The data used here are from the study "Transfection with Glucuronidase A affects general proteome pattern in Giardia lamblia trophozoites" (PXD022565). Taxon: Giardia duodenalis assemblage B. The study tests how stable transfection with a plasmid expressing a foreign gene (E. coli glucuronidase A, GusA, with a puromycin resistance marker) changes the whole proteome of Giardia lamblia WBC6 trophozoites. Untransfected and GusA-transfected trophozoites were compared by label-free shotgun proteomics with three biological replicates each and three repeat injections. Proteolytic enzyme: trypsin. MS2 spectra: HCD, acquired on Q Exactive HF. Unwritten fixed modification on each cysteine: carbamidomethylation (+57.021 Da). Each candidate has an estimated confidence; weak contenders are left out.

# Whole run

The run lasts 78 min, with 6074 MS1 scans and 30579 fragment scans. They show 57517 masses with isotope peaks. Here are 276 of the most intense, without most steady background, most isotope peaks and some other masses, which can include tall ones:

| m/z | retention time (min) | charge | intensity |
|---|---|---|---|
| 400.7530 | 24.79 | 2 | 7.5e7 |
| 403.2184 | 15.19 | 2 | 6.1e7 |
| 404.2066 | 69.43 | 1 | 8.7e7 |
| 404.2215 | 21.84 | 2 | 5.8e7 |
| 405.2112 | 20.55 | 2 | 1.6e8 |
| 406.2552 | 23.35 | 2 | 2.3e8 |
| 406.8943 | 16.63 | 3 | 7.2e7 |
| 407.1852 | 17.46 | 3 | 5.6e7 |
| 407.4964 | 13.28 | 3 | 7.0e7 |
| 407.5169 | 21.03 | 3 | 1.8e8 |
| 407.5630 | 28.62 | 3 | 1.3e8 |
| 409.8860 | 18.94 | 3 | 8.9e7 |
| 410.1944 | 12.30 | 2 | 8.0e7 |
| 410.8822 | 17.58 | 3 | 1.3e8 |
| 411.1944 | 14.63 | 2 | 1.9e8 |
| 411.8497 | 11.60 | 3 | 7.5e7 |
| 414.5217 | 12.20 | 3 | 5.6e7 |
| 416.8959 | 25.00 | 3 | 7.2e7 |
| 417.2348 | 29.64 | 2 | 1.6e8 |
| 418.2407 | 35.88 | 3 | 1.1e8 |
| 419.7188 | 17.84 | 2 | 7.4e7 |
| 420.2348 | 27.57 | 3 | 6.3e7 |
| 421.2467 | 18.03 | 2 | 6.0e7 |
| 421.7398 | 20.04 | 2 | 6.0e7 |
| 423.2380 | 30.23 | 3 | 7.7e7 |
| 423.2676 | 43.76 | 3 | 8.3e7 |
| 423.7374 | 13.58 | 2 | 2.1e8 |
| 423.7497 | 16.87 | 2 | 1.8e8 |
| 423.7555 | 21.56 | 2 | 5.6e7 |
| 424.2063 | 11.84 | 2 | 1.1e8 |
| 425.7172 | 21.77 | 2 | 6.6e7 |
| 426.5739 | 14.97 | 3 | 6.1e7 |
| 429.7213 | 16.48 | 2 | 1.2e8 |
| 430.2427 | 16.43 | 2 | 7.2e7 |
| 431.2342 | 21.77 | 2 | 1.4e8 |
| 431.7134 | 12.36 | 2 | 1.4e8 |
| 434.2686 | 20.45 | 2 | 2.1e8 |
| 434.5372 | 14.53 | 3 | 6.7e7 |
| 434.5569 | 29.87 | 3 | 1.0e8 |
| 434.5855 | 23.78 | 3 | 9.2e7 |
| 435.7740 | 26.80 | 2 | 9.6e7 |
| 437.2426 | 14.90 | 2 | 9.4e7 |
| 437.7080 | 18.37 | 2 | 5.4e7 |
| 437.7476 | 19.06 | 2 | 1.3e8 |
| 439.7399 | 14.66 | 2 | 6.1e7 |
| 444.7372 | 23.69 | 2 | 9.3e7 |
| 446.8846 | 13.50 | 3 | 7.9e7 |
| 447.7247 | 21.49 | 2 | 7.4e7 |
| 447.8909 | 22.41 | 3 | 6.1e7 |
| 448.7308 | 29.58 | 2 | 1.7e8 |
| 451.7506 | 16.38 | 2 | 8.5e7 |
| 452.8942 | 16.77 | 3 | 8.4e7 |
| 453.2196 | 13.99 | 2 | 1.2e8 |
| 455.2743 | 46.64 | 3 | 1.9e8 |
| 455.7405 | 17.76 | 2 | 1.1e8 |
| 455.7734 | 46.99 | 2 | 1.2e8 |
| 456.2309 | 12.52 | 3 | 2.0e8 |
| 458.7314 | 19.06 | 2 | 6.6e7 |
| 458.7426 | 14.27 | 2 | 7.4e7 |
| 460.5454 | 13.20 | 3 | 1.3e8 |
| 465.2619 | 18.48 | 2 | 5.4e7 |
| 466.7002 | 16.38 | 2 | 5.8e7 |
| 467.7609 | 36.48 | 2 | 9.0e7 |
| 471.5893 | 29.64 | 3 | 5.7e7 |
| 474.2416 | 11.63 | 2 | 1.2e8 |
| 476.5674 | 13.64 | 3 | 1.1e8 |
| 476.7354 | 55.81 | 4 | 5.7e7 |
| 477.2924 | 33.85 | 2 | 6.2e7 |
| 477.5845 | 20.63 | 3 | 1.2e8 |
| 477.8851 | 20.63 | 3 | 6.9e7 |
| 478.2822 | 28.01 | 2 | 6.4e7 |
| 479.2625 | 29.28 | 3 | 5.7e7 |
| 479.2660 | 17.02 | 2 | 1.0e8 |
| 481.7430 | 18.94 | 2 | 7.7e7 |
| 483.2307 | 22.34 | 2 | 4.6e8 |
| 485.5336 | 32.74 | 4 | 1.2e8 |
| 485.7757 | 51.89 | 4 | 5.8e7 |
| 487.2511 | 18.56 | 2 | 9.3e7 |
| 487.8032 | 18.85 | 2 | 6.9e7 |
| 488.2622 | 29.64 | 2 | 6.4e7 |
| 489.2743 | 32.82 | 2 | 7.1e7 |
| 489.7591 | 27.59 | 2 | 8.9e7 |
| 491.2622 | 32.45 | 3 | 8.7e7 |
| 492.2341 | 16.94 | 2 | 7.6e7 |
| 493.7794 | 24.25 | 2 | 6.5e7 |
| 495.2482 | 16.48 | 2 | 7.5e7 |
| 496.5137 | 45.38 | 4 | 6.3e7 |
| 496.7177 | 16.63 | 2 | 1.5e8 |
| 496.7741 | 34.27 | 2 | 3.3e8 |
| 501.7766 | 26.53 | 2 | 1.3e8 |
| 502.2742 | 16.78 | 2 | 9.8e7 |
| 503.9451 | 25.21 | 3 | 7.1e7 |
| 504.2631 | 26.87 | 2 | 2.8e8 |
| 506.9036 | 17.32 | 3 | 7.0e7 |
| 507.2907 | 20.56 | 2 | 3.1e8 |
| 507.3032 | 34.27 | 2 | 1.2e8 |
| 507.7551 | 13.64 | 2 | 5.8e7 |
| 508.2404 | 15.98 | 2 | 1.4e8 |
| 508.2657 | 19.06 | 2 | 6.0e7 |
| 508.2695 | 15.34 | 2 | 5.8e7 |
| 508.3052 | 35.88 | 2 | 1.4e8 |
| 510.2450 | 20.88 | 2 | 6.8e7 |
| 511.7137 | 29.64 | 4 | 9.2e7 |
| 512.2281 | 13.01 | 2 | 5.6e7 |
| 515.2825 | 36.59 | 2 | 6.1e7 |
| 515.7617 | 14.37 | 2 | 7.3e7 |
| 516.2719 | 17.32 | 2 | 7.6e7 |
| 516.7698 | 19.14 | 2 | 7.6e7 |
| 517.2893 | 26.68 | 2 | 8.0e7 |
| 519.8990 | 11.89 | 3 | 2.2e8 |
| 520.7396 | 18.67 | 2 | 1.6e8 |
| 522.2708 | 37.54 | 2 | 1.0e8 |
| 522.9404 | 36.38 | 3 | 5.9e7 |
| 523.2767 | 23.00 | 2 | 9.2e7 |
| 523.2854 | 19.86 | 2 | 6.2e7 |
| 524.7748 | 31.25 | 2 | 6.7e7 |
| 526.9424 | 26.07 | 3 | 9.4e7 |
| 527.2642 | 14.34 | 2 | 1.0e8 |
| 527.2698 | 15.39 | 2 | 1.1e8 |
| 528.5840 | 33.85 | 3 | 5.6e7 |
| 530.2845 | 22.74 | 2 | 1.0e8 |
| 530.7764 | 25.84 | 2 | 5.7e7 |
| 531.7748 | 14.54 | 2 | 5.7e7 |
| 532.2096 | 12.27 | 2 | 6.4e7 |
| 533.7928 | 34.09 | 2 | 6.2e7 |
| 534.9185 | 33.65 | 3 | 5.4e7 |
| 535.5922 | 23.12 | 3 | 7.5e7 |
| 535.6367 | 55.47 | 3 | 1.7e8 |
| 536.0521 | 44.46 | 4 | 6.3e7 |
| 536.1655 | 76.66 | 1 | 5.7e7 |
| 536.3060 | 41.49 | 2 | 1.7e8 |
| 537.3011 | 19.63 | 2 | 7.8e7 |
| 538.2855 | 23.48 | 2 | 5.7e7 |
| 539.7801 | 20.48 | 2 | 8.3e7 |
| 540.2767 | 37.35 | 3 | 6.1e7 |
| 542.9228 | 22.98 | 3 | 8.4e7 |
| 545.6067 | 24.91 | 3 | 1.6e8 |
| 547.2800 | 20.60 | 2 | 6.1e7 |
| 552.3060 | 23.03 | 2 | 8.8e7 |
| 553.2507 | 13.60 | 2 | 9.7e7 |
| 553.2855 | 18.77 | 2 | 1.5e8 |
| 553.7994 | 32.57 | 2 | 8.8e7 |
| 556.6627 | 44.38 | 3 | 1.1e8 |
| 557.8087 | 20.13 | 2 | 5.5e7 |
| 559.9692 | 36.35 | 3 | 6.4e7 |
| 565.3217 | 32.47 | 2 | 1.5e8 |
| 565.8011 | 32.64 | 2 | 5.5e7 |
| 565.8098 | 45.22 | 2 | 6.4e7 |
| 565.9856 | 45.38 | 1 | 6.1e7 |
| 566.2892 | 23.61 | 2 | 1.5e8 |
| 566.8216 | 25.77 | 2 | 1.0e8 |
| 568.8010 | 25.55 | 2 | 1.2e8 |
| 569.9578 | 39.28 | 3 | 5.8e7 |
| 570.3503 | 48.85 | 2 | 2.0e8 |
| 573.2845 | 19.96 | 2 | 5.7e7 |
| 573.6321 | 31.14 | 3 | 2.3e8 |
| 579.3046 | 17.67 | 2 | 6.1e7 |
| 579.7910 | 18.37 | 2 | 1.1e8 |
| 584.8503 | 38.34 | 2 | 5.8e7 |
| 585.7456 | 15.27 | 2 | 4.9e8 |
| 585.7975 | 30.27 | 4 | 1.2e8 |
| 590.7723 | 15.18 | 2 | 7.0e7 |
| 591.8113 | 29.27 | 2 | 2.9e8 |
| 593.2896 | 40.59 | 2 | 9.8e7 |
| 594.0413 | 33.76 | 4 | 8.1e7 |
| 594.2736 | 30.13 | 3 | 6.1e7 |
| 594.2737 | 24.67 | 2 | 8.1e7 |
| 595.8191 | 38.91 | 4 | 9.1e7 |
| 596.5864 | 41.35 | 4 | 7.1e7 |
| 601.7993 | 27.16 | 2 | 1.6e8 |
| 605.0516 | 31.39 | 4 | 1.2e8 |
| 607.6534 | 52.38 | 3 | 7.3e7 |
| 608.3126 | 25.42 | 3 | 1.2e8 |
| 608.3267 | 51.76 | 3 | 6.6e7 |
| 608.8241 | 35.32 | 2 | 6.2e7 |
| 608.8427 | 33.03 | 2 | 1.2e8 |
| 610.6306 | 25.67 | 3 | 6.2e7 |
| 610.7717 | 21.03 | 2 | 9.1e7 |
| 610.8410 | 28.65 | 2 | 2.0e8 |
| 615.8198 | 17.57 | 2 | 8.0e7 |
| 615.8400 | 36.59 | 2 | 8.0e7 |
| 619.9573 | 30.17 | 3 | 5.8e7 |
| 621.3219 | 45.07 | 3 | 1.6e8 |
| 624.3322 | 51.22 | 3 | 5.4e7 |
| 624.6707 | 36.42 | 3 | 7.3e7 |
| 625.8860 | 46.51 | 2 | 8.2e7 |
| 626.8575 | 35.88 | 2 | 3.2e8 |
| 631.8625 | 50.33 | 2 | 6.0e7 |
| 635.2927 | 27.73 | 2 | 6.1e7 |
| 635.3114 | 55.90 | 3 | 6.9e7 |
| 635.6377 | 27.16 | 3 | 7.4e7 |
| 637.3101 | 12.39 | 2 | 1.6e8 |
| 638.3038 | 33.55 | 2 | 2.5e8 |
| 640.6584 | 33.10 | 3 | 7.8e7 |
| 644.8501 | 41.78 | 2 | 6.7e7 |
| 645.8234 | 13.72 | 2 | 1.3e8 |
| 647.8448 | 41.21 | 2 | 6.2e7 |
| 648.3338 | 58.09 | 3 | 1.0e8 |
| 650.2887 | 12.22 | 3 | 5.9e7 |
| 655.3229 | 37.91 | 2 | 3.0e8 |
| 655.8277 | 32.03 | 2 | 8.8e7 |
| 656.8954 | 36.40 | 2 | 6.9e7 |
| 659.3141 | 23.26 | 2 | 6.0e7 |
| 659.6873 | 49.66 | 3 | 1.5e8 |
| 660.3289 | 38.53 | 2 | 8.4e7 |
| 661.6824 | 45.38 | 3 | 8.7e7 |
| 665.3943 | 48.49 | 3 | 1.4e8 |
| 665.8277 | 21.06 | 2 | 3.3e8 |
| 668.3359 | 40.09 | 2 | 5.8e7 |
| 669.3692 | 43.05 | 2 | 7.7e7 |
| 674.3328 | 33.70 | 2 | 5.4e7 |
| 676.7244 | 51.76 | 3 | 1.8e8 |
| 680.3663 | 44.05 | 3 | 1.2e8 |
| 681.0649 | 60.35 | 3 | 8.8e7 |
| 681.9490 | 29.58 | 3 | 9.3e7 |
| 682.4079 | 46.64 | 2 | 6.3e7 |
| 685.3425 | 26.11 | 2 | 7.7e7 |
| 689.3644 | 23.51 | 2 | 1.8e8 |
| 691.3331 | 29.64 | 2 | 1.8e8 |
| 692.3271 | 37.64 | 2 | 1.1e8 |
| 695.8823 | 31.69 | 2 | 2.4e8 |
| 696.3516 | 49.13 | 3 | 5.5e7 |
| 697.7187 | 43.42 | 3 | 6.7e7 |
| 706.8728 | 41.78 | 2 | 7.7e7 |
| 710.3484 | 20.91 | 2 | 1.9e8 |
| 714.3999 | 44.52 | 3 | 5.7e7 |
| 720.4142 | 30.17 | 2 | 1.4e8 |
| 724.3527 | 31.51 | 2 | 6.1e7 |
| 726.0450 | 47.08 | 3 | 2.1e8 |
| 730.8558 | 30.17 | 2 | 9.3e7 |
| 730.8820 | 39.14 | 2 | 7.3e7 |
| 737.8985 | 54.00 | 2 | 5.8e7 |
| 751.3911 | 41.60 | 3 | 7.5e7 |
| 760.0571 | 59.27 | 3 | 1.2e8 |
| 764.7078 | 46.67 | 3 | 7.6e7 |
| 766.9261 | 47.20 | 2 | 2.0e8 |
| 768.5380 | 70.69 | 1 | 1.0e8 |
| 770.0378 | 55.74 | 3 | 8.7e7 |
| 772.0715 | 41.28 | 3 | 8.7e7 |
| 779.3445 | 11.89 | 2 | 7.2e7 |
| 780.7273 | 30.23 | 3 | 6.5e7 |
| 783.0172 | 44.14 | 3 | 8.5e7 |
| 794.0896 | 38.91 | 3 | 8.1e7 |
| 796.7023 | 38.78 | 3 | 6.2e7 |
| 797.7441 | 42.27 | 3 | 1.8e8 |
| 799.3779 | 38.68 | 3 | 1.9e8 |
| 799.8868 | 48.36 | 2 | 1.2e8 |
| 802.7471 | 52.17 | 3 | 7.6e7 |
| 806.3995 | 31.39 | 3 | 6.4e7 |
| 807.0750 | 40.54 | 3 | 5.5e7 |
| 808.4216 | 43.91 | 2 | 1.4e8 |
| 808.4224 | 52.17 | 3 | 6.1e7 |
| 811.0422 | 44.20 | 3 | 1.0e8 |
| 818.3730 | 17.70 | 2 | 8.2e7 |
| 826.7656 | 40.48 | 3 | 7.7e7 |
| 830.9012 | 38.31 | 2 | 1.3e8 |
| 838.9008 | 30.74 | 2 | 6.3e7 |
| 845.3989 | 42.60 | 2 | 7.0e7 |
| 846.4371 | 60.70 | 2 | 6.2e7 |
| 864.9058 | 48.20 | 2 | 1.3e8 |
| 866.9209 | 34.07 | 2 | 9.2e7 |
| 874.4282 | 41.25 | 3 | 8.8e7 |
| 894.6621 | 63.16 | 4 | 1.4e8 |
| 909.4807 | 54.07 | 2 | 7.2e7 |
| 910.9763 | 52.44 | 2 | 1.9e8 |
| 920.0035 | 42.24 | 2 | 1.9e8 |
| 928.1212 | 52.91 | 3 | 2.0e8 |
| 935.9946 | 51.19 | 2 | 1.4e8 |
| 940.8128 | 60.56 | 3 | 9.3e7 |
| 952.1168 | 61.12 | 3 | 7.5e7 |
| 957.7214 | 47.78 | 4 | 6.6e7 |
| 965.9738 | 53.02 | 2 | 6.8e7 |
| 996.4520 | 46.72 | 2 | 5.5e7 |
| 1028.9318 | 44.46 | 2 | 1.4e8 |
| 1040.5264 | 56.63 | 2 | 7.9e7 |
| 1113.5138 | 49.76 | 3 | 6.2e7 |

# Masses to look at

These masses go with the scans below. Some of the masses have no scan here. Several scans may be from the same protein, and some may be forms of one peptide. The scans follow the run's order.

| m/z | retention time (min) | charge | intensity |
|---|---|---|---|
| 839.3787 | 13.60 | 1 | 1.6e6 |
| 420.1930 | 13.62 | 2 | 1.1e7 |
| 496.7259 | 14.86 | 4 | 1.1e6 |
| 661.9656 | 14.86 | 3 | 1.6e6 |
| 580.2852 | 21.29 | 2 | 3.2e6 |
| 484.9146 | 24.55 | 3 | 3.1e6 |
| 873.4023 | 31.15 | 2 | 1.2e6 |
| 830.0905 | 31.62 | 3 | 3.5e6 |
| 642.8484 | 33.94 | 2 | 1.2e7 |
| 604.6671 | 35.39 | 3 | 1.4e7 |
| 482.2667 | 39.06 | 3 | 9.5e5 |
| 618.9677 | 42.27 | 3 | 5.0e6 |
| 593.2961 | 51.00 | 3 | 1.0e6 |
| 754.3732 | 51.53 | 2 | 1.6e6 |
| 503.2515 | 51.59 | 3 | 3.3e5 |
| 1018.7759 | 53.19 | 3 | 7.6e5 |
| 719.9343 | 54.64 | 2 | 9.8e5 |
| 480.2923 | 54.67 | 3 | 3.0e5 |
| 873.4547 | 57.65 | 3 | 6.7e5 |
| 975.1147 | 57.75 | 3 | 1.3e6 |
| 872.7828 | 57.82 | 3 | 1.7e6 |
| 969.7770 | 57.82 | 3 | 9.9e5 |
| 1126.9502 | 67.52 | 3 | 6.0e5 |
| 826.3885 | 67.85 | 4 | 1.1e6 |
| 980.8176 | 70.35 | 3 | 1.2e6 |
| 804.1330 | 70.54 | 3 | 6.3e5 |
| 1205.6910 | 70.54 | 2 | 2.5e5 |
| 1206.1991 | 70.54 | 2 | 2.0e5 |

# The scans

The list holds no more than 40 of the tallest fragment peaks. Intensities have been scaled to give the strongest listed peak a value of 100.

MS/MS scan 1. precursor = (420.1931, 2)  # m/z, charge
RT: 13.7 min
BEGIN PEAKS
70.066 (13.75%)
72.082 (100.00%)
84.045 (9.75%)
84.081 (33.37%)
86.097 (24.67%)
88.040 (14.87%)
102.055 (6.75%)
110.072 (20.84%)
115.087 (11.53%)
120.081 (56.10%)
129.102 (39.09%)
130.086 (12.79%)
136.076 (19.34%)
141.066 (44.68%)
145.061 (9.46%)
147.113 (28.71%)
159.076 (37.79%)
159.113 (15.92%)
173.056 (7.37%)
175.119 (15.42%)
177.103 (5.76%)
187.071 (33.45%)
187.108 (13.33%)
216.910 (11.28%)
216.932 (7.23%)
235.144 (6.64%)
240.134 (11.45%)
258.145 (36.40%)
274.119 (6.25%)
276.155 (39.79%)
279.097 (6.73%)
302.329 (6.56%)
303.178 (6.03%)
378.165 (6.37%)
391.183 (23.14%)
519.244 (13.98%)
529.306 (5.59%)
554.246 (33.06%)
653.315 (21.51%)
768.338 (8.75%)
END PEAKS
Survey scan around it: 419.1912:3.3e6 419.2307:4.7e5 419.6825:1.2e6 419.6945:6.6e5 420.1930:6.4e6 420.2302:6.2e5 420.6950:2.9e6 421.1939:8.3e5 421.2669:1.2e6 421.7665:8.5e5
Peptide: ADVYDEK
Posterior probability: 99%
Interpreted peaks: 147.11 is y1; 276.16 is y2; 391.18 is y3; 554.25 is y4; 653.32 is y5; 768.34 is y6; 187.07 is b2; 129.10 is y1-H2O; 130.09 is y1-NH3; 159.08 is a2; 258.15 is a3; 279.10 is internal YD; 378.17 is internal DVY; 72.08 is Imm-V; 84.05 is Imm-E-H2O; 84.08 is Imm-K-NH3; 88.04 is Imm-D; 102.06 is Imm-E; 136.08 is Imm-Y

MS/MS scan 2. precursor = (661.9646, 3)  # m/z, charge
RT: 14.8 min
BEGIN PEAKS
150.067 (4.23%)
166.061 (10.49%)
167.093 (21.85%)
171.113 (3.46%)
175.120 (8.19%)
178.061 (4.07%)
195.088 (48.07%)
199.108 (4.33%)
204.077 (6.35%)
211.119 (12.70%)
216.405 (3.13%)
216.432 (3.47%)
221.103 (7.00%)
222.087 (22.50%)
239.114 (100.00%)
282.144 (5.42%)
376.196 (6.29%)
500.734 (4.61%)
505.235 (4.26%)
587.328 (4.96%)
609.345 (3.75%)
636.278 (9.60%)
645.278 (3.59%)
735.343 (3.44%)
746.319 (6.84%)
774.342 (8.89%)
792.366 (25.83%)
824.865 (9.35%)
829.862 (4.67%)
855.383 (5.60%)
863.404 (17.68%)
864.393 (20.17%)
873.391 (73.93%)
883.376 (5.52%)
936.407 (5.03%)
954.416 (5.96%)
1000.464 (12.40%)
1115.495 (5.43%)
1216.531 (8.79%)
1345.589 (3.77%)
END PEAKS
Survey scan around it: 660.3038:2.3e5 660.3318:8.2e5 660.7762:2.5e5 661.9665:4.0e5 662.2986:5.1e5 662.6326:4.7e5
Peptide: THPTTTETDHAGVMESNR
Posterior probability: 99%
Interpreted peaks: 175.12 is y1; 376.20 is y3; 505.24 is y4; 636.28 is y5; 735.34 is y6; 792.37 is y7; 863.40 is y8; 1000.46 is y9; 500.73 is y9++; 1115.50 is y10; 1216.53 is y11; 1345.59 is y12; 774.34 is y14++; 824.87 is y15++; 873.39 is y16++; 239.11 is b2; 864.39 is y16-H2O++; 221.10 is b2-H2O; 211.12 is a2; 171.11 is internal PT-CO; 199.11 is internal PT

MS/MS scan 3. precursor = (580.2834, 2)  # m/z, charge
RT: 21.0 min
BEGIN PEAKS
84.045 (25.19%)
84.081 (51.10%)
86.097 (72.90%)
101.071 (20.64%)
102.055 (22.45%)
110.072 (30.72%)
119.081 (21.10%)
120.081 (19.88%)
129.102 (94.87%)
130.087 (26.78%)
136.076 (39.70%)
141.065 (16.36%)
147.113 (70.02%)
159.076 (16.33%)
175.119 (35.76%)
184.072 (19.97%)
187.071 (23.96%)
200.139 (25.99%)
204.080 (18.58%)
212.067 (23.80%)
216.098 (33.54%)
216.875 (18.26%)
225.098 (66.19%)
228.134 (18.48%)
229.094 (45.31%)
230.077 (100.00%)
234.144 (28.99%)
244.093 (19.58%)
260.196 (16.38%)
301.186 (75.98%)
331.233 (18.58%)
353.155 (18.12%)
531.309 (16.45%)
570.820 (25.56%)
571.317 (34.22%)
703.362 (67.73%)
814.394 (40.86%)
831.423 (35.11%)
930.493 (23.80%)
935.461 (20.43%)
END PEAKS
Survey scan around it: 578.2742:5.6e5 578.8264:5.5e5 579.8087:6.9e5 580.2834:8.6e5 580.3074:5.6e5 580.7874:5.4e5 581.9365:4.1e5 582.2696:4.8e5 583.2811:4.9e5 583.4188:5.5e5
Peptide: SHQLVMEGMK
Posterior probability: 90%
Interpreted peaks: 147.11 is y1; 935.46 is y8; 225.10 is b2; 353.16 is b3; 129.10 is y1-H2O; 130.09 is y1-NH3; 84.05 is Imm-E-H2O; 84.08 is Imm-K-NH3; 86.10 is Imm-L/I; 101.07 is Imm-Q; 102.06 is Imm-E; 110.07 is Imm-H

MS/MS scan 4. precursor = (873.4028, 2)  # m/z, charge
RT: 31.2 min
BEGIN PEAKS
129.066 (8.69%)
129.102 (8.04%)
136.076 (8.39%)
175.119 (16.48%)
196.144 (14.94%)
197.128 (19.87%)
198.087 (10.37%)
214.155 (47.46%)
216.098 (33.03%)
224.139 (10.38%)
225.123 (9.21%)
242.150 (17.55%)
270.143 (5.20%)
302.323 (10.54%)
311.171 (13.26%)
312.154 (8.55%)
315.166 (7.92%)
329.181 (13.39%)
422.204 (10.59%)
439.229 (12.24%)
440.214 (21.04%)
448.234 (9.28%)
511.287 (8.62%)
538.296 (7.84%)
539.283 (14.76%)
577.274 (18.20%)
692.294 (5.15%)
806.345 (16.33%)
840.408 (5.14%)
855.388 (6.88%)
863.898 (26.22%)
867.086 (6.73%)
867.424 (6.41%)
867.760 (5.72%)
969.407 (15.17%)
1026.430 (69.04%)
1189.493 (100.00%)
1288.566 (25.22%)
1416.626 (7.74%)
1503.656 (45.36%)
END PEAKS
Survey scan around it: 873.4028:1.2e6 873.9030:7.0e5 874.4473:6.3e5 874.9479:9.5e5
Peptide: QISQVYGYNDECLR selected as M+1
Posterior probability: 99%
Interpreted peaks: 175.12 is y1; 448.23 is y3; 577.27 is y4; 692.29 is y5; 806.35 is y6; 969.41 is y7; 1026.43 is y8; 1189.49 is y9; 1288.57 is y10; 1416.63 is y11; 1503.66 is y12; 242.15 is b2; 329.18 is b3; 224.14 is b2-H2O; 225.12 is b2-NH3; 311.17 is b3-H2O; 312.15 is b3-NH3; 439.23 is b4-H2O; 440.21 is b4-NH3; 538.30 is b5-H2O; 539.28 is b5-NH3; 214.16 is a2; 863.90 is p-H2O++; 198.09 is internal SQ-H2O; 216.10 is internal SQ; 315.17 is internal SQV; 136.08 is Imm-Y

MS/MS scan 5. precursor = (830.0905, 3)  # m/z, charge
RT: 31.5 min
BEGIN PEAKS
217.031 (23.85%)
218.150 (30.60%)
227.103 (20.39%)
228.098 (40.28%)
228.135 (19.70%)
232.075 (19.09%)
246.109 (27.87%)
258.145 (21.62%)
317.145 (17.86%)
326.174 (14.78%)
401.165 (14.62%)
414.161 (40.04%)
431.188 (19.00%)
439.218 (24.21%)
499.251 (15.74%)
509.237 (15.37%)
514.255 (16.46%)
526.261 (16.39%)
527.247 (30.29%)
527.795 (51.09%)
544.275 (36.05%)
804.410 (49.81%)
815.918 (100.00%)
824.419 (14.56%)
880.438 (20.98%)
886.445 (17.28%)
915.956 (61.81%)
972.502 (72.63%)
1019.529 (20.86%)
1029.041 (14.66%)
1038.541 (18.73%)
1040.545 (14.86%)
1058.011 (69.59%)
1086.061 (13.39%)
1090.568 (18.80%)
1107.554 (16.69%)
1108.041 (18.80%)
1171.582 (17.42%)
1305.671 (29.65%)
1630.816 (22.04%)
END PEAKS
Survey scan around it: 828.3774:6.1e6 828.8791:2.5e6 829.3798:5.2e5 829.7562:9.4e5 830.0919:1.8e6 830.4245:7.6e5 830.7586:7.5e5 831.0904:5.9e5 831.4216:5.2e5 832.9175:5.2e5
Peptide: RRPMALTLDASTASADGGVEDVQK
Posterior probability: 90%
Interpreted peaks: 509.24 is y10++; 527.80 is b9++; 886.45 is b18++; 1058.01 is b21++; 1107.55 is b22++; 1171.58 is b23++; 258.15 is y2-NH3; 824.42 is p-NH3+++
Probably co-isolated: SSAANIIAEPEVSQASKPSSISDAK [z=3] - 218.15 is y2; 246.11 is b3; 317.15 is b4; 431.19 is b5; 544.28 is b6; 804.41 is y8; 1305.67 is y13

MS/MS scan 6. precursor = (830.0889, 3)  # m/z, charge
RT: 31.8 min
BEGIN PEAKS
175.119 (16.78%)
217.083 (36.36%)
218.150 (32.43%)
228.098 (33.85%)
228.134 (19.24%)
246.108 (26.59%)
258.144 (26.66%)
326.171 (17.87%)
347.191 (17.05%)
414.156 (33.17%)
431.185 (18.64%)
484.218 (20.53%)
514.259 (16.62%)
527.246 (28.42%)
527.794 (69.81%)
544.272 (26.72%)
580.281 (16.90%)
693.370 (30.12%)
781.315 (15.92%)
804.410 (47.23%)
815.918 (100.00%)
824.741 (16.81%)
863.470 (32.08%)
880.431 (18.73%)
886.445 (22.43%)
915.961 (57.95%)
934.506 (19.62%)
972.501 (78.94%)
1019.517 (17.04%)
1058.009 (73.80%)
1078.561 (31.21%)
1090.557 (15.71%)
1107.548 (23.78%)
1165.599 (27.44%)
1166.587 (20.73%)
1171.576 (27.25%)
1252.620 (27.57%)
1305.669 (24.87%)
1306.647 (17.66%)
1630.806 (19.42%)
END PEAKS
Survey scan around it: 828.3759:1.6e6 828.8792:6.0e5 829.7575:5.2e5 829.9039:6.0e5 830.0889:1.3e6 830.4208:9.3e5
The same precursor as scan 5 and at about the same time. The peaks in common include that scan's b9++, b18++, b21++, b22++ and b23++.
Peptide: RRPMALTLDASTASADGGVEDVQK
Posterior probability: 90%
Interpreted peaks: 1166.59 is y23++; 527.79 is b9++; 886.45 is b18++; 1058.01 is b21++; 1107.55 is b22++; 1171.58 is b23++; 258.14 is y2-NH3
Probably co-isolated: SSAANIIAEPEVSQASKPSSISDAK [z=3] - 218.15 is y2; 246.11 is b3; 544.27 is b6; 804.41 is y8; 1305.67 is y13

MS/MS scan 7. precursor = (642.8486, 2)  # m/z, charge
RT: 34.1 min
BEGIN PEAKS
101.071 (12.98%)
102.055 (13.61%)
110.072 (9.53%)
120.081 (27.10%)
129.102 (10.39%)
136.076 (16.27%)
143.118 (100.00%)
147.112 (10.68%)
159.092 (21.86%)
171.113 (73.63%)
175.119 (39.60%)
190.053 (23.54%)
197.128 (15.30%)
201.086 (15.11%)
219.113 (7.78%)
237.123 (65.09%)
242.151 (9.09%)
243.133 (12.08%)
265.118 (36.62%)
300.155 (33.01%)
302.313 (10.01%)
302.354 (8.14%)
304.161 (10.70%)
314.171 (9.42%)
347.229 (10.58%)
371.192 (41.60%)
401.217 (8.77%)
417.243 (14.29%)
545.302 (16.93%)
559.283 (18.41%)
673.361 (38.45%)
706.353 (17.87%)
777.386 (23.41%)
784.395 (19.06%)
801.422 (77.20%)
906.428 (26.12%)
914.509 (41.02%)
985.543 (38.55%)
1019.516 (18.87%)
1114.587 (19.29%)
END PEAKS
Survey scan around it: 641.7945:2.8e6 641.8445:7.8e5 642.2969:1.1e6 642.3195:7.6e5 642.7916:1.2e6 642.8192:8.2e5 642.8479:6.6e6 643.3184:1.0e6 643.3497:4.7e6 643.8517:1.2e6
Peptide: GIEAIQQQLER
Posterior probability: 99%
Interpreted peaks: 175.12 is y1; 304.16 is y2; 417.24 is y3; 545.30 is y4; 673.36 is y5; 801.42 is y6; 401.22 is y6++; 914.51 is y7; 985.54 is y8; 1114.59 is y9; 171.11 is b2; 300.16 is b3; 371.19 is b4; 784.40 is y6-NH3; 143.12 is a2; 201.09 is internal EA; 242.15 is internal IQ; 243.13 is internal IE; 314.17 is internal IEA; 101.07 is Imm-Q; 102.06 is Imm-E

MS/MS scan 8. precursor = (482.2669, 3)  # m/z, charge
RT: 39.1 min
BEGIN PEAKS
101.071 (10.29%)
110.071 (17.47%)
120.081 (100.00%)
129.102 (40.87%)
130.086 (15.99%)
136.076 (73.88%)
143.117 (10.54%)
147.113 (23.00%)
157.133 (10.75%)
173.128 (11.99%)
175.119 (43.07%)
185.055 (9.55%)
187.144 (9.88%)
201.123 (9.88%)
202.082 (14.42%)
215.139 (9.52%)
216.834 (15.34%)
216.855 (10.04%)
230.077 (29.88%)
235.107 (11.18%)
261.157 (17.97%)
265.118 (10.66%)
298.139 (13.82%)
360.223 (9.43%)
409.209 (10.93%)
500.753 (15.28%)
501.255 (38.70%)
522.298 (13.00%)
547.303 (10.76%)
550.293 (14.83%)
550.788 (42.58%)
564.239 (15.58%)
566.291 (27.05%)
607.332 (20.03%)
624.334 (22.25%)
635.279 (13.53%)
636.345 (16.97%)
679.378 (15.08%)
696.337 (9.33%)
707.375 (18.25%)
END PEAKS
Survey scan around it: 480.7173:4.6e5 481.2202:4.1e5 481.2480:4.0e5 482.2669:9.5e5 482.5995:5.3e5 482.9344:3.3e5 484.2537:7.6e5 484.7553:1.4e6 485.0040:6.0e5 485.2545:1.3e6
Peptide: KYPLTYISNFAK
Posterior probability: 90%
Interpreted peaks: 147.11 is y1; 566.29 is y5; 679.38 is y6; 129.10 is y1-H2O; 130.09 is y1-NH3; 201.12 is y2-NH3; 120.08 is Imm-F; 136.08 is Imm-Y

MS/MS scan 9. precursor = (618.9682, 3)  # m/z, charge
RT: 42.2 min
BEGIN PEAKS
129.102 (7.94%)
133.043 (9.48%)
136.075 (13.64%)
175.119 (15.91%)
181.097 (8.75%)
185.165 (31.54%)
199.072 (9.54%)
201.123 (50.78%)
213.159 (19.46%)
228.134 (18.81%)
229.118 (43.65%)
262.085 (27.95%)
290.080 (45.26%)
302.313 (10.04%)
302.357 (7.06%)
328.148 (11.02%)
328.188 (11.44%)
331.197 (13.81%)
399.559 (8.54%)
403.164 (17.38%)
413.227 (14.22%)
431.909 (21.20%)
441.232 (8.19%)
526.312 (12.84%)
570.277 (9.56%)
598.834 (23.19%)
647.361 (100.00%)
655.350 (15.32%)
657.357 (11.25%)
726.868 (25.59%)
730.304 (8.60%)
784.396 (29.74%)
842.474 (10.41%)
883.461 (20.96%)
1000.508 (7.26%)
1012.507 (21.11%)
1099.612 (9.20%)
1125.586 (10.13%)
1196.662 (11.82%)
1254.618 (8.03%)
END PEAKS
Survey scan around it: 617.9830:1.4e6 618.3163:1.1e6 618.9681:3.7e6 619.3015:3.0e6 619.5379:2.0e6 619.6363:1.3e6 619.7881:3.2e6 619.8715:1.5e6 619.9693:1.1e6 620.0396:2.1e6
Peptide: CELPTELEVEELTHR
Posterior probability: 99%
Interpreted peaks: 175.12 is y1; 413.23 is y3; 526.31 is y4; 655.35 is y5; 784.40 is y6; 883.46 is y7; 1012.51 is y8; 1125.59 is y9; 1254.62 is y10; 726.87 is y12++; 290.08 is b2; 403.16 is b3; 730.30 is b6; 133.04 is a1; 262.09 is a2; 328.15 is internal PTE; 441.23 is internal ELPT; 570.28 is internal PTELE

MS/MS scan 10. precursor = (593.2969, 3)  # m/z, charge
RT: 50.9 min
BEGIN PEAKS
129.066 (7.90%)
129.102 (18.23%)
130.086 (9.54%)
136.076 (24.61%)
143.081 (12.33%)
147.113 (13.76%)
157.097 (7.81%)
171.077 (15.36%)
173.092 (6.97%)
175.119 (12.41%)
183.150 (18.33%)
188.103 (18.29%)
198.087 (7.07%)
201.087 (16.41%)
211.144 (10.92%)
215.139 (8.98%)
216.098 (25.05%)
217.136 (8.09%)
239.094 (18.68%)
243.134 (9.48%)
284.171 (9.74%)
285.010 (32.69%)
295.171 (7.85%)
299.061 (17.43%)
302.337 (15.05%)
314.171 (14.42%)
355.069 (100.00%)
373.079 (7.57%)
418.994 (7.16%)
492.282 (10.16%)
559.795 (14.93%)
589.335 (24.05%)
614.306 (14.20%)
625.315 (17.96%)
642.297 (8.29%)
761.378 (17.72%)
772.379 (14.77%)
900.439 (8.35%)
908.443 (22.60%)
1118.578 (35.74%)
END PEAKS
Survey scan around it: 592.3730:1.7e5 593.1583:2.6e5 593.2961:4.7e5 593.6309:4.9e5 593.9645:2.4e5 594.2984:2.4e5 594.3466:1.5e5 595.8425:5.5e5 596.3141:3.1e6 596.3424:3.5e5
Peptide: NTAEIMPLFFAQMHK
Posterior probability: 99%
Interpreted peaks: 147.11 is y1; 284.17 is y2; 614.31 is y5; 761.38 is y6; 908.44 is y7; 1118.58 is y9; 559.80 is y9++; 625.32 is y10++; 216.10 is b2; 129.10 is y1-H2O; 130.09 is y1-NH3; 198.09 is b2-H2O; 642.30 is b6-H2O; 188.10 is a2; 314.17 is internal AEI

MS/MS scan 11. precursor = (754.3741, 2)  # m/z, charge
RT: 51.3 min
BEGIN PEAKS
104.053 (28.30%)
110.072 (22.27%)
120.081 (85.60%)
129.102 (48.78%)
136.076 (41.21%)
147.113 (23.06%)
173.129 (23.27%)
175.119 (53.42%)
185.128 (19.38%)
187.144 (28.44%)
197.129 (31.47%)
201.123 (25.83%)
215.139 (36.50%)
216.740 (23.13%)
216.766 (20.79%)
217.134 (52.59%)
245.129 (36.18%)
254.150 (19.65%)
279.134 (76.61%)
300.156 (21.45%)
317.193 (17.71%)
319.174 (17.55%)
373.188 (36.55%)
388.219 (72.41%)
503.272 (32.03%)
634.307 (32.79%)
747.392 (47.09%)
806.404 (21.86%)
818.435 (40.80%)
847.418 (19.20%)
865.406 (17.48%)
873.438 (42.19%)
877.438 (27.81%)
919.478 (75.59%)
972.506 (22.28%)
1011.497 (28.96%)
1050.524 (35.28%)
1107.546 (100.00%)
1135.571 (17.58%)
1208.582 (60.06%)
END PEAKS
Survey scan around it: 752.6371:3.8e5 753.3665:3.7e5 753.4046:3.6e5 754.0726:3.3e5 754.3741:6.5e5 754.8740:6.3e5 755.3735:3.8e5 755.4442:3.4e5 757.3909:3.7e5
Peptide: ADITGMTALMWAAR
Posterior probability: 99%
Interpreted peaks: 175.12 is y1; 317.19 is y3; 503.27 is y4; 634.31 is y5; 747.39 is y6; 818.44 is y7; 919.48 is y8; 1050.52 is y9; 1107.55 is y10; 1208.58 is y11; 300.16 is b3; 104.05 is Imm-M

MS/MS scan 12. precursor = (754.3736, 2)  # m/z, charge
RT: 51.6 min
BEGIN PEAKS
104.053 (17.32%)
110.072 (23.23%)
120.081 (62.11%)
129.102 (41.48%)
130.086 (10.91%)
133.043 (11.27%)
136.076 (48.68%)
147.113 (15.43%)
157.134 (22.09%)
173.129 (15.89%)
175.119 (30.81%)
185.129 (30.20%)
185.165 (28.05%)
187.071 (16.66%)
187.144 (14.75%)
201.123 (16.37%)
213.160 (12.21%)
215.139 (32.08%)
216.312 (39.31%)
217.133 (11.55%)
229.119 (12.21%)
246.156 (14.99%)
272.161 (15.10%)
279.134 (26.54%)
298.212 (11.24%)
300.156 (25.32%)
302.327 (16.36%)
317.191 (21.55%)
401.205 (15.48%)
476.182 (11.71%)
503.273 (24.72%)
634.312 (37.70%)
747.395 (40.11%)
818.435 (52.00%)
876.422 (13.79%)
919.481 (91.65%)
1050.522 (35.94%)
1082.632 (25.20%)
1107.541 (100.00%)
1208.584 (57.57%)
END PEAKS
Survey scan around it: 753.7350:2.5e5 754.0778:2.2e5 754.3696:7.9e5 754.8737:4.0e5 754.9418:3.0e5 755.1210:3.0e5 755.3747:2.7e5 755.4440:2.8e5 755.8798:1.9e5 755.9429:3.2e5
Same precursor as scan 11 and at about the same time. Shared peaks include that scan's y4, y5, y6, y7, y8, y9, y10 and y11.
Peptide: ADITGMTALMWAAR
Posterior probability: 99%
Interpreted peaks: 175.12 is y1; 246.16 is y2; 317.19 is y3; 503.27 is y4; 634.31 is y5; 747.40 is y6; 818.44 is y7; 919.48 is y8; 1050.52 is y9; 1107.54 is y10; 1208.58 is y11; 187.07 is b2; 300.16 is b3; 401.21 is b4; 272.16 is a3; 157.13 is internal AL-CO; 185.13 is internal AL; 187.14 is internal IT-CO; 201.12 is internal DI-CO; 215.14 is internal IT; 229.12 is internal DI; 104.05 is Imm-M

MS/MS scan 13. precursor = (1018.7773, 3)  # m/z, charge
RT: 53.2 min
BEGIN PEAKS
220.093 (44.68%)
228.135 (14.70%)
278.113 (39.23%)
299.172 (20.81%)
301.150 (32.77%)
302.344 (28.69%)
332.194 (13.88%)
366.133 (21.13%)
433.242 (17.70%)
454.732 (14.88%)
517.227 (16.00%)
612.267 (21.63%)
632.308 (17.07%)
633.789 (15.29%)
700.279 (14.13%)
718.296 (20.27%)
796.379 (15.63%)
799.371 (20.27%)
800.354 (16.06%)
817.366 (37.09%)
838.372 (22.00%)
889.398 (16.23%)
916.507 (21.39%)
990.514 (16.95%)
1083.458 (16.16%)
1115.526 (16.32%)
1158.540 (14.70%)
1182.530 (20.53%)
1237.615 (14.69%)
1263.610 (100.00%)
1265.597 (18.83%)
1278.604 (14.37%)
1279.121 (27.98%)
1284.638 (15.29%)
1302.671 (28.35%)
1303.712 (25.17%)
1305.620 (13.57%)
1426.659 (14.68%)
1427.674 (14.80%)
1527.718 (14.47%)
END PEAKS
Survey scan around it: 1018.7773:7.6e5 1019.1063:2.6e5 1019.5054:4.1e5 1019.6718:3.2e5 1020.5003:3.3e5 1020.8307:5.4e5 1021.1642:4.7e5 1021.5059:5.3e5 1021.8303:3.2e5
Peptide: SNVSSGDAVLNALN[+0.9840]TGDFSMMNSQTGAYNS selected as M+1
Posterior probability: 20%
Alternatives: SNVSSGDAVLNALNTGDFSMMN[+0.9840]SQTGAYNS selected as M+1 (20%); SNVSSGDAVLNALNTGDFSMMNSQTGAYNS selected as M+2 (10%); anything else (50%)
A deamidated peptide is hard to tell from a heavier isotope of the unmodified one.
Interpreted peaks, assuming the first: 220.09 is y2; 612.27 is y6; 301.15 is b3; 718.30 is b8; 817.37 is b9; 1115.53 is b12; 366.13 is y3-NH3; 700.28 is b8-H2O; 799.37 is b9-H2O; 800.35 is b9-NH3; 1426.66 is b15-H2O; 1427.67 is b15-NH3; 299.17 is internal LNA

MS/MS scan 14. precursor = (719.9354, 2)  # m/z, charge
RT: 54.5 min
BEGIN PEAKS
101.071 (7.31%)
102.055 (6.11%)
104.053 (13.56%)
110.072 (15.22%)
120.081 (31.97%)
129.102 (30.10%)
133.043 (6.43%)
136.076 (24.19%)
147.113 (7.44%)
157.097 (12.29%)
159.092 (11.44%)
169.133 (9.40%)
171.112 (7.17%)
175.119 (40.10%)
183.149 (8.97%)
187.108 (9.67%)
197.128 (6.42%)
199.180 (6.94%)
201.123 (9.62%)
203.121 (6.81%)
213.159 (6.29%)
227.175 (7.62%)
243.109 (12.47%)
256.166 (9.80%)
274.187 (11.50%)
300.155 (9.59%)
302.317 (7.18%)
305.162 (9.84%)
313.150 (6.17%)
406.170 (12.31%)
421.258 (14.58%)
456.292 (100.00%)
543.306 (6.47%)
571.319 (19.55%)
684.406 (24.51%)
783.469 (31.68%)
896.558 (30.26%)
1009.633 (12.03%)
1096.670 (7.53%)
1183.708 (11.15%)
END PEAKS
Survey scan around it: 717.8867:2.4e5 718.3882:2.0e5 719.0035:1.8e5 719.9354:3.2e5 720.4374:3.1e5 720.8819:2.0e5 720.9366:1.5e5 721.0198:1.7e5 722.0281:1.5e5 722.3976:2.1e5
Peptide: GVVSSLLVLDPALR
Posterior probability: 99%
Interpreted peaks: 175.12 is y1; 456.29 is y4; 571.32 is y5; 684.41 is y6; 783.47 is y7; 896.56 is y8; 1009.63 is y9; 1096.67 is y10; 1183.71 is y11; 157.10 is b2; 256.17 is b3; 543.31 is b6; 129.10 is a2; 187.11 is internal VS; 199.18 is internal LL-CO; 201.12 is internal SL; 213.16 is internal LV; 227.18 is internal LL

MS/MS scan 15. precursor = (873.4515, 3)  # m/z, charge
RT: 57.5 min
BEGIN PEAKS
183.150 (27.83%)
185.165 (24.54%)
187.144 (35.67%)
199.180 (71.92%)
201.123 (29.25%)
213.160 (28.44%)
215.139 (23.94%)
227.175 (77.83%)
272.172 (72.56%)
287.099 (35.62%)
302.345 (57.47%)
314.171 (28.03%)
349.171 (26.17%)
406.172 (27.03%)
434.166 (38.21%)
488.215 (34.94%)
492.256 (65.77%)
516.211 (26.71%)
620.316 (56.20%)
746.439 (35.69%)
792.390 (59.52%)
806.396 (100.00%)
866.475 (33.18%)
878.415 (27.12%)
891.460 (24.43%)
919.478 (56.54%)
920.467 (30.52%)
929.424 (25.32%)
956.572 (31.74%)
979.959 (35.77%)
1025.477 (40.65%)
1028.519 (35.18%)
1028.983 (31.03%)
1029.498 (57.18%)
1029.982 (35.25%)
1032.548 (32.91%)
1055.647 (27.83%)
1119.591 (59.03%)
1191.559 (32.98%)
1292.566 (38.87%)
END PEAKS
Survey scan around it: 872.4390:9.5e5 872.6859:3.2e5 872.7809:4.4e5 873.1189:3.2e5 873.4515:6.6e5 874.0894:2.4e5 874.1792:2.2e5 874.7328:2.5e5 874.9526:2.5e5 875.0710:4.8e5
Peptide: LLAPSPASLFLTLTSQNSSGHDGSSK selected as M+3
Posterior probability: 35%
Alternatives: anything else (65%)
Interpreted peaks: 488.22 is y10++; 227.18 is b2; 1119.59 is b22++; 199.18 is a2

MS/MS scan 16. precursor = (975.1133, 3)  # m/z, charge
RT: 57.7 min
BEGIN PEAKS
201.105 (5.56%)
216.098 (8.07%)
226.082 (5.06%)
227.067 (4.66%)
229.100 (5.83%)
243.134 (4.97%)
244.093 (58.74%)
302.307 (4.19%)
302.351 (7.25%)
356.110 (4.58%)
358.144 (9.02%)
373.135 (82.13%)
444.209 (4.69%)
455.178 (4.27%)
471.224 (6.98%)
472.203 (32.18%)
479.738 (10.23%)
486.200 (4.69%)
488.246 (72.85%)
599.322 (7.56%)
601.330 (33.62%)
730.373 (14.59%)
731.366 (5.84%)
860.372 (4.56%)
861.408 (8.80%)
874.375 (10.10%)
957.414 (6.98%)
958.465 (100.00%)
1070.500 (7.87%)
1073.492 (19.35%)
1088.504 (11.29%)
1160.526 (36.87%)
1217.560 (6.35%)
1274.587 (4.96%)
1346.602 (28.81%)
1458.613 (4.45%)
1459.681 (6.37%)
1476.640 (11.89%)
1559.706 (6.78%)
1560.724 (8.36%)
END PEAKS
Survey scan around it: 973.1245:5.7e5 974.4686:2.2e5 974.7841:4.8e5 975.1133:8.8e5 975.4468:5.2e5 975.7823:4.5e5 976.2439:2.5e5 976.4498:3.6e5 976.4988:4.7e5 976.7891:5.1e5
Peptide: NEEVPFSGP[+15.9949]ICDTLWSDPMELPTDR selected as M+2
Posterior probability: 65%
Alternatives: NEEVP[+15.9949]FSGPICDTLWSDPMELPTDR selected as M+2 (15%); NEEVPFSGPICDTLW[+15.9949]SDPMELPTDR selected as M+2 (10%)
The fragments leave the site open.
Interpreted peaks, assuming the first: 488.25 is y4; 601.33 is y5; 730.37 is y6; 861.41 is y7; 958.47 is y8; 479.74 is y8++; 1073.49 is y9; 1160.53 is y10; 1346.60 is y11; 1459.68 is y12; 1560.72 is y13; 244.09 is b2; 373.14 is b3; 472.20 is b4; 860.37 is b8; 471.22 is y4-NH3; 226.08 is b2-H2O; 227.07 is b2-NH3; 356.11 is b3-NH3; 455.18 is b4-NH3; 216.10 is a2; 444.21 is a4; 201.11 is internal PM-CO; 229.10 is internal PM; 243.13 is internal EL; 358.14 is internal PME; 486.20 is internal WSDP

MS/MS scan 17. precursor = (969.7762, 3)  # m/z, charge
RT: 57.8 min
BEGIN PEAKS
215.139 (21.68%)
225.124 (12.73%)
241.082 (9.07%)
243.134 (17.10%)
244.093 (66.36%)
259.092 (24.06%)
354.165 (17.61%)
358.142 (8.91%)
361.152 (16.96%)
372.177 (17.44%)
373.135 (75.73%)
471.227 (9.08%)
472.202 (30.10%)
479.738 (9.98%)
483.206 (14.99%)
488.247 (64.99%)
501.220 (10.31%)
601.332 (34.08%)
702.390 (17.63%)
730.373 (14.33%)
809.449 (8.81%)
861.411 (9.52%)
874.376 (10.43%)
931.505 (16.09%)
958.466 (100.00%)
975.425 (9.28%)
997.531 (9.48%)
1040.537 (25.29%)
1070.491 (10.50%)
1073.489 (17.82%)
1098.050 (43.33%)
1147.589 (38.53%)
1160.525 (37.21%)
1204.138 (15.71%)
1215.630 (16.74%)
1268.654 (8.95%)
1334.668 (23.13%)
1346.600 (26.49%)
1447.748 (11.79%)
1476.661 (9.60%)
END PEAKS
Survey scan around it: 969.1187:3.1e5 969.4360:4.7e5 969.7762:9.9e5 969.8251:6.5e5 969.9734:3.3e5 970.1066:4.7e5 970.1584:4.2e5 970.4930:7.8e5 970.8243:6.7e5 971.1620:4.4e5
Peptide: NEEVPFSGPICDTLWSDPMELPTDR selected as M+2
Posterior probability: 90%
Interpreted peaks: 488.25 is y4; 601.33 is y5; 730.37 is y6; 861.41 is y7; 958.47 is y8; 479.74 is y8++; 1073.49 is y9; 1160.53 is y10; 1346.60 is y11; 244.09 is b2; 373.14 is b3; 472.20 is b4; 471.23 is y4-NH3; 215.14 is internal TL; 225.12 is internal EL-H2O; 241.08 is internal EE-H2O; 243.13 is internal EL; 259.09 is internal EE; 358.14 is internal PME

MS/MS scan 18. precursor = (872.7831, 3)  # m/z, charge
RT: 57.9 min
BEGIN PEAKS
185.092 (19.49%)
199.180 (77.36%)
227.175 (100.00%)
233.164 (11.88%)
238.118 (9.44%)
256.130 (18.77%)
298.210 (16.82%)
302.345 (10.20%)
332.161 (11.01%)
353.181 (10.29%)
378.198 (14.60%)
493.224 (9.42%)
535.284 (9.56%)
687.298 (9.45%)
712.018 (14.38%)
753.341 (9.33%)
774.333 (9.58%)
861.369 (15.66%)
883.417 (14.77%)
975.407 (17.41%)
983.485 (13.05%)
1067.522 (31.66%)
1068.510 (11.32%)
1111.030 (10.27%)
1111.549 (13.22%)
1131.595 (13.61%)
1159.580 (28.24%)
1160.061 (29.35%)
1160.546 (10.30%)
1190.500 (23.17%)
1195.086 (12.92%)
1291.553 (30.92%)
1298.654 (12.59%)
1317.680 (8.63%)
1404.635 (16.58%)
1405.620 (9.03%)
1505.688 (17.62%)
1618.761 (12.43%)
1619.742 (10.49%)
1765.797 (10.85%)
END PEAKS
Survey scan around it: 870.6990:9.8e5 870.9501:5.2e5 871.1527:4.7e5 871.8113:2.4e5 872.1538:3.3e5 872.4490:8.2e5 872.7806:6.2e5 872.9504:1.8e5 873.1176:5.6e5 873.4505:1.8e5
Peptide: LLAPSPASLFLTLTSQNSSGHDGSSK selected as M+1
Posterior probability: 99%
Interpreted peaks: 378.20 is y4; 493.22 is y5; 687.30 is y7; 774.33 is y8; 861.37 is y9; 975.41 is y10; 1190.50 is y12; 1291.55 is y13; 1404.64 is y14; 1505.69 is y15; 753.34 is y15++; 1618.76 is y16; 883.42 is y17++; 983.49 is y19++; 1067.52 is y21++; 1111.03 is y22++; 1159.58 is y23++; 1195.09 is y24++; 227.18 is b2; 298.21 is b3; 199.18 is a2; 185.09 is internal PS; 238.12 is internal APS-H2O; 256.13 is internal APS; 353.18 is internal APSP

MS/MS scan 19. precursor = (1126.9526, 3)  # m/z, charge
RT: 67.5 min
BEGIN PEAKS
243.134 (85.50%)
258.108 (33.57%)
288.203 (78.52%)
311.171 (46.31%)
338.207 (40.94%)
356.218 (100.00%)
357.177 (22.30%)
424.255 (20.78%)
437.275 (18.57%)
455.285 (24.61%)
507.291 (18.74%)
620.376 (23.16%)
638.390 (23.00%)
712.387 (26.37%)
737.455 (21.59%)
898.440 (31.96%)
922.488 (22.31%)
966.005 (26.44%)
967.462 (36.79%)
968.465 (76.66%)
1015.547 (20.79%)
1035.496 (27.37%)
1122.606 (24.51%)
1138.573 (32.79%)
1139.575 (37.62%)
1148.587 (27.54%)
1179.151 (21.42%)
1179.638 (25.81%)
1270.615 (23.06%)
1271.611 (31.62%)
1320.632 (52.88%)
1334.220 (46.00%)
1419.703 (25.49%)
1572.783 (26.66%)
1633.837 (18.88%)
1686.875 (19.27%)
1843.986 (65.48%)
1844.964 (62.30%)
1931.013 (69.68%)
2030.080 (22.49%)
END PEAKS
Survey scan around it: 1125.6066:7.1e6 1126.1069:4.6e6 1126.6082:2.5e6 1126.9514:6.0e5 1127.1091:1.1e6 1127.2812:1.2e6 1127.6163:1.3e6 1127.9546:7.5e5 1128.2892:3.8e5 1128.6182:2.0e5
Peptide: EILVQEPNVLTLVSPITLVGDIHGQFYDLR
Posterior probability: 99%
Interpreted peaks: 288.20 is y2; 898.44 is y7; 1035.50 is y8; 1148.59 is y9; 1320.63 is y11; 1419.70 is y12; 1633.84 is y14; 1843.99 is y16; 922.49 is y16++; 1931.01 is y17; 966.01 is y17++; 2030.08 is y18; 1015.55 is y18++; 1122.61 is y20++; 1179.15 is y21++; 1334.22 is y24++; 243.13 is b2; 356.22 is b3; 455.29 is b4; 712.39 is b6; 338.21 is b3-H2O; 437.28 is b4-H2O; 258.11 is internal QE; 311.17 is internal PNV; 357.18 is internal VQE; 424.26 is internal PNVL; 638.39 is internal PNVLTL

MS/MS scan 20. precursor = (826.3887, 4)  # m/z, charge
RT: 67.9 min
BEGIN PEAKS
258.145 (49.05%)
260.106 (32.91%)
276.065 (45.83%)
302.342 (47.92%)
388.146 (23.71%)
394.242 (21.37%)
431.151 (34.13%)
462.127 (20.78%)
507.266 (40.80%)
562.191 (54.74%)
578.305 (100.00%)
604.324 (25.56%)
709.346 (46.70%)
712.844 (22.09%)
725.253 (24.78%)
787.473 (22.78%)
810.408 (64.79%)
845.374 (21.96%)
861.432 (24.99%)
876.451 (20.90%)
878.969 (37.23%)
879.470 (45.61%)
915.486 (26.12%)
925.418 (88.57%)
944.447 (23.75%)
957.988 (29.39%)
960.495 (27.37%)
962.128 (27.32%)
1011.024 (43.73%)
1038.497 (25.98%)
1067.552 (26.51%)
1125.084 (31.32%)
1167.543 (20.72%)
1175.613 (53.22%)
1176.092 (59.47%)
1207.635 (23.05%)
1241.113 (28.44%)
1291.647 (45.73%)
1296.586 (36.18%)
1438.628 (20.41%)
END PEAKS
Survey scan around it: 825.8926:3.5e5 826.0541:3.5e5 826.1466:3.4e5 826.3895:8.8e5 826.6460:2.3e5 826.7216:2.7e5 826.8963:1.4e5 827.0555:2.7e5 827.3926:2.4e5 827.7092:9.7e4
Peptide: SAVCDGETMTDLTYHAILDAFSDIETLRR selected as M+2
Posterior probability: 90%
Interpreted peaks: 787.47 is y6; 394.24 is y6++; 1207.64 is y10; 604.32 is y10++; 878.97 is y15++; 960.50 is y16++; 1011.02 is y17++; 1067.55 is y18++; 1125.08 is y19++; 1175.61 is y20++; 1241.11 is y21++; 1291.65 is y22++; 861.43 is y22+++; 258.15 is b3; 462.13 is internal CDGE; 879.47 is y15++ iso1

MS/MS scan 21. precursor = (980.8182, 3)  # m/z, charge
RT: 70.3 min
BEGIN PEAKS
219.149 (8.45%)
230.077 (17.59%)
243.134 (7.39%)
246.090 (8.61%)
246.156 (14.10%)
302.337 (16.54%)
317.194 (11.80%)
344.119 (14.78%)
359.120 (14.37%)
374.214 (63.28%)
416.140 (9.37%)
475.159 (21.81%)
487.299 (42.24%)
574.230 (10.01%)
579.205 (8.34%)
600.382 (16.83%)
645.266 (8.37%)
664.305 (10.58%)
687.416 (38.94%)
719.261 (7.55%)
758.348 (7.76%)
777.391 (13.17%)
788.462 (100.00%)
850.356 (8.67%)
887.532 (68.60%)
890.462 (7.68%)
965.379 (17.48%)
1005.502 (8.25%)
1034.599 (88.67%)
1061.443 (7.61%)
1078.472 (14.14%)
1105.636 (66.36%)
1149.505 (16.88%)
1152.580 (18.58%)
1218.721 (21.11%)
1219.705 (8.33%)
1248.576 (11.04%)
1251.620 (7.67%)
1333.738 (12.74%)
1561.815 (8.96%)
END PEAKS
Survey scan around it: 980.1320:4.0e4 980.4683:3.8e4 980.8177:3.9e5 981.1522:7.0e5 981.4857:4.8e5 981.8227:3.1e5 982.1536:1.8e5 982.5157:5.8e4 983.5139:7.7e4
Peptide: NDEGYSALDIAVMNNDLAFVTSLIGAAR
Posterior probability: 99%
Interpreted peaks: 246.16 is y2; 317.19 is y3; 374.21 is y4; 487.30 is y5; 600.38 is y6; 687.42 is y7; 788.46 is y8; 887.53 is y9; 1034.60 is y10; 1105.64 is y11; 1218.72 is y12; 1333.74 is y13; 230.08 is b2; 359.12 is b3; 416.14 is b4; 579.21 is b5; 850.36 is b8; 965.38 is b9; 1078.47 is b10; 1149.51 is b11; 1248.58 is b12; 719.26 is b7-H2O; 1061.44 is b10-NH3; 246.09 is internal MN; 344.12 is internal NND; 475.16 is internal MNND

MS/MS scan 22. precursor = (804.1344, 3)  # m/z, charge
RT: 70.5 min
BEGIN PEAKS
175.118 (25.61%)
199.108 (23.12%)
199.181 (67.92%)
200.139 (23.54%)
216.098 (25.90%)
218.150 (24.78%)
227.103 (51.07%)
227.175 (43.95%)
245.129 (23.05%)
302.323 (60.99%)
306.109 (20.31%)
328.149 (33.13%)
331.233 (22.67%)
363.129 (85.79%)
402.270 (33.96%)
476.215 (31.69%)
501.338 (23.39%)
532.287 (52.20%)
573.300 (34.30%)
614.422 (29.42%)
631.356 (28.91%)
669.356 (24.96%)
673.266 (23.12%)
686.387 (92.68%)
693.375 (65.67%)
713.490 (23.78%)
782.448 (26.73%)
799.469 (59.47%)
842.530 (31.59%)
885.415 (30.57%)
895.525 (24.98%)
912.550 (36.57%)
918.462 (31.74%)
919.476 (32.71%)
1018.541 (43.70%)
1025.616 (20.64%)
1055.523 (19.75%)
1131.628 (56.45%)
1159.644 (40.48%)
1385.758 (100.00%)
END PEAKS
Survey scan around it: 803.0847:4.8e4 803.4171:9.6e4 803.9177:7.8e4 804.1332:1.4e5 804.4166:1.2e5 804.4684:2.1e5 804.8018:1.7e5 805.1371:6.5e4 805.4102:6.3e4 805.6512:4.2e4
Peptide: LLPFLTNIIPETSEEVLVALAK
Posterior probability: 99%
Interpreted peaks: 218.15 is y2; 331.23 is y3; 402.27 is y4; 501.34 is y5; 614.42 is y6; 713.49 is y7; 842.53 is y8; 1159.64 is y11; 1385.76 is y13; 693.38 is y13++; 227.18 is b2; 799.47 is b7; 912.55 is b8; 200.14 is y2-H2O; 782.45 is b7-NH3; 895.53 is b8-NH3; 199.18 is a2; 199.11 is internal PE-CO; 216.10 is internal TN; 227.10 is internal PE; 245.13 is internal PF; 328.15 is internal PET; 573.30 is internal PFLTN; 673.27 is internal PETSEE; 686.39 is internal PFLTNI

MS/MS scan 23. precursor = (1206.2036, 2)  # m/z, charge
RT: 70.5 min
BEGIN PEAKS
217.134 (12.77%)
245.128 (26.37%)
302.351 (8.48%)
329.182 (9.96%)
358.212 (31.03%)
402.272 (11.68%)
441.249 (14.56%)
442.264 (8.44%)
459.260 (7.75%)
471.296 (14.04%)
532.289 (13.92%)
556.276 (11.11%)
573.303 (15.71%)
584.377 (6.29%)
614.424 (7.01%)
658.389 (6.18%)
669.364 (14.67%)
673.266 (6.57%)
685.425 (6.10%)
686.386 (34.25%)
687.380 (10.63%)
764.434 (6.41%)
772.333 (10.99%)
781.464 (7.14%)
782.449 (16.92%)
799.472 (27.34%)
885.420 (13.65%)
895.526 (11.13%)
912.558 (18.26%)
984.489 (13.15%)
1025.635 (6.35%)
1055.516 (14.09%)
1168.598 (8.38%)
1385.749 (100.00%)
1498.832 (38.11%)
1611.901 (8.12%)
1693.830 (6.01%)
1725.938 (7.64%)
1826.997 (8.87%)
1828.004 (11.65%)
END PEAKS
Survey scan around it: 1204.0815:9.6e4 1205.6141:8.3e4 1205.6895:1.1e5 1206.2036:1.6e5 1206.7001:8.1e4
Peptide: LLPFLTNIIPETSEEVLVALAK selected as M+1
Posterior probability: 90%
Interpreted peaks: 402.27 is y4; 614.42 is y6; 1385.75 is y13; 1498.83 is y14; 1611.90 is y15; 1725.94 is y16; 1827.00 is y17; 471.30 is b4; 584.38 is b5; 685.43 is b6; 799.47 is b7; 912.56 is b8; 1025.64 is b9; 781.46 is b7-H2O; 782.45 is b7-NH3; 895.53 is b8-NH3; 217.13 is internal PF-CO; 245.13 is internal PF; 329.18 is internal LTN; 358.21 is internal LPF; 442.26 is internal LTNI; 459.26 is internal PFLT; 573.30 is internal PFLTN; 673.27 is internal PETSEE; 686.39 is internal PFLTNI; 1828.00 is y17 iso1

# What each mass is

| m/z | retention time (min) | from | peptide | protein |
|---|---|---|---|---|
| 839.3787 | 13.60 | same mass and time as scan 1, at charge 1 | ADVYDEK | - |
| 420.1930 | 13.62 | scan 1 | ADVYDEK | - |
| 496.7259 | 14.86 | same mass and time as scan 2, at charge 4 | THPTTTETDHAGVMESNR | - |
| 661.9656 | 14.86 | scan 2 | THPTTTETDHAGVMESNR | - |
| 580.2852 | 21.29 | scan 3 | SHQLVMEGMK | Serine/threonine-protein phosphatase (A0A132NQ17) |
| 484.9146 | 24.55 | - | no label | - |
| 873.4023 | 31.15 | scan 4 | QISQVYGYNDECLR selected as M+1 | Serine/threonine-protein phosphatase (A0A132NQ17) |
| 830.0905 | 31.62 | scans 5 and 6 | RRPMALTLDASTASADGGVEDVQK | - |
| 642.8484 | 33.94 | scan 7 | GIEAIQQQLER | - |
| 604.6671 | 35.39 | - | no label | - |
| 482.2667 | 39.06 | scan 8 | KYPLTYISNFAK | - |
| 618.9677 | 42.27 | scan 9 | CELPTELEVEELTHR | Serine/threonine-protein phosphatase (A0A132NQ17) |
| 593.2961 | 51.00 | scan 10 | NTAEIMPLFFAQMHK | Protein phosphatase PP2A regulatory subunit A (A0A132NWW4) |
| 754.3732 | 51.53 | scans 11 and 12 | ADITGMTALMWAAR | - |
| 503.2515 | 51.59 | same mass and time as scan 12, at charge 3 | ADITGMTALMWAAR | - |
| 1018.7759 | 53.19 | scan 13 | SNVSSGDAVLNALN[+0.9840]TGDFSMMNSQTGAYNS selected as M+1 (only a guess) | - |
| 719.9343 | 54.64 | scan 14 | GVVSSLLVLDPALR | - |
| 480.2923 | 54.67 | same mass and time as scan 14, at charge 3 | GVVSSLLVLDPALR | - |
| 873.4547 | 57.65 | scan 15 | LLAPSPASLFLTLTSQNSSGHDGSSK selected as M+3 (only a guess) | - |
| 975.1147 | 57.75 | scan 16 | NEEVPFSGP[+15.9949]ICDTLWSDPMELPTDR selected as M+2 (site uncertain) | Serine/threonine-protein phosphatase (A0A132NQ17) |
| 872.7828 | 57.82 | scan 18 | LLAPSPASLFLTLTSQNSSGHDGSSK selected as M+1 | - |
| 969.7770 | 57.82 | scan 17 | NEEVPFSGPICDTLWSDPMELPTDR selected as M+2 | Serine/threonine-protein phosphatase (A0A132NQ17) |
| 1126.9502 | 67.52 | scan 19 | EILVQEPNVLTLVSPITLVGDIHGQFYDLR | Serine/threonine-protein phosphatase (A0A132NQ17) |
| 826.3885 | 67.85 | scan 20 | SAVCDGETMTDLTYHAILDAFSDIETLRR selected as M+2 | - |
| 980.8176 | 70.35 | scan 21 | NDEGYSALDIAVMNNDLAFVTSLIGAAR | - |
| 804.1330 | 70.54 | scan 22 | LLPFLTNIIPETSEEVLVALAK | Protein phosphatase PP2A regulatory subunit A (A0A132NWW4) |
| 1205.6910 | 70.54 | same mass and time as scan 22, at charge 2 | LLPFLTNIIPETSEEVLVALAK | Protein phosphatase PP2A regulatory subunit A (A0A132NWW4) |
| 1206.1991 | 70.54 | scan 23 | LLPFLTNIIPETSEEVLVALAK selected as M+1 | Protein phosphatase PP2A regulatory subunit A (A0A132NWW4) |

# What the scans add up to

- Scans 3, 4, 9, 16, 17 and 19: 5 peptides of Serine/threonine-protein phosphatase (QR46_3892, A0A132NQ17). These scans cover residues 61-75, 78-107, 163-176, 227-251 and 284-293 of its 354 residues.
- Scans 10, 22 and 23: 2 peptides of Protein phosphatase PP2A regulatory subunit A (QR46_1451, A0A132NWW4). These scans cover residues 50-71 and 298-312 of its 647 residues.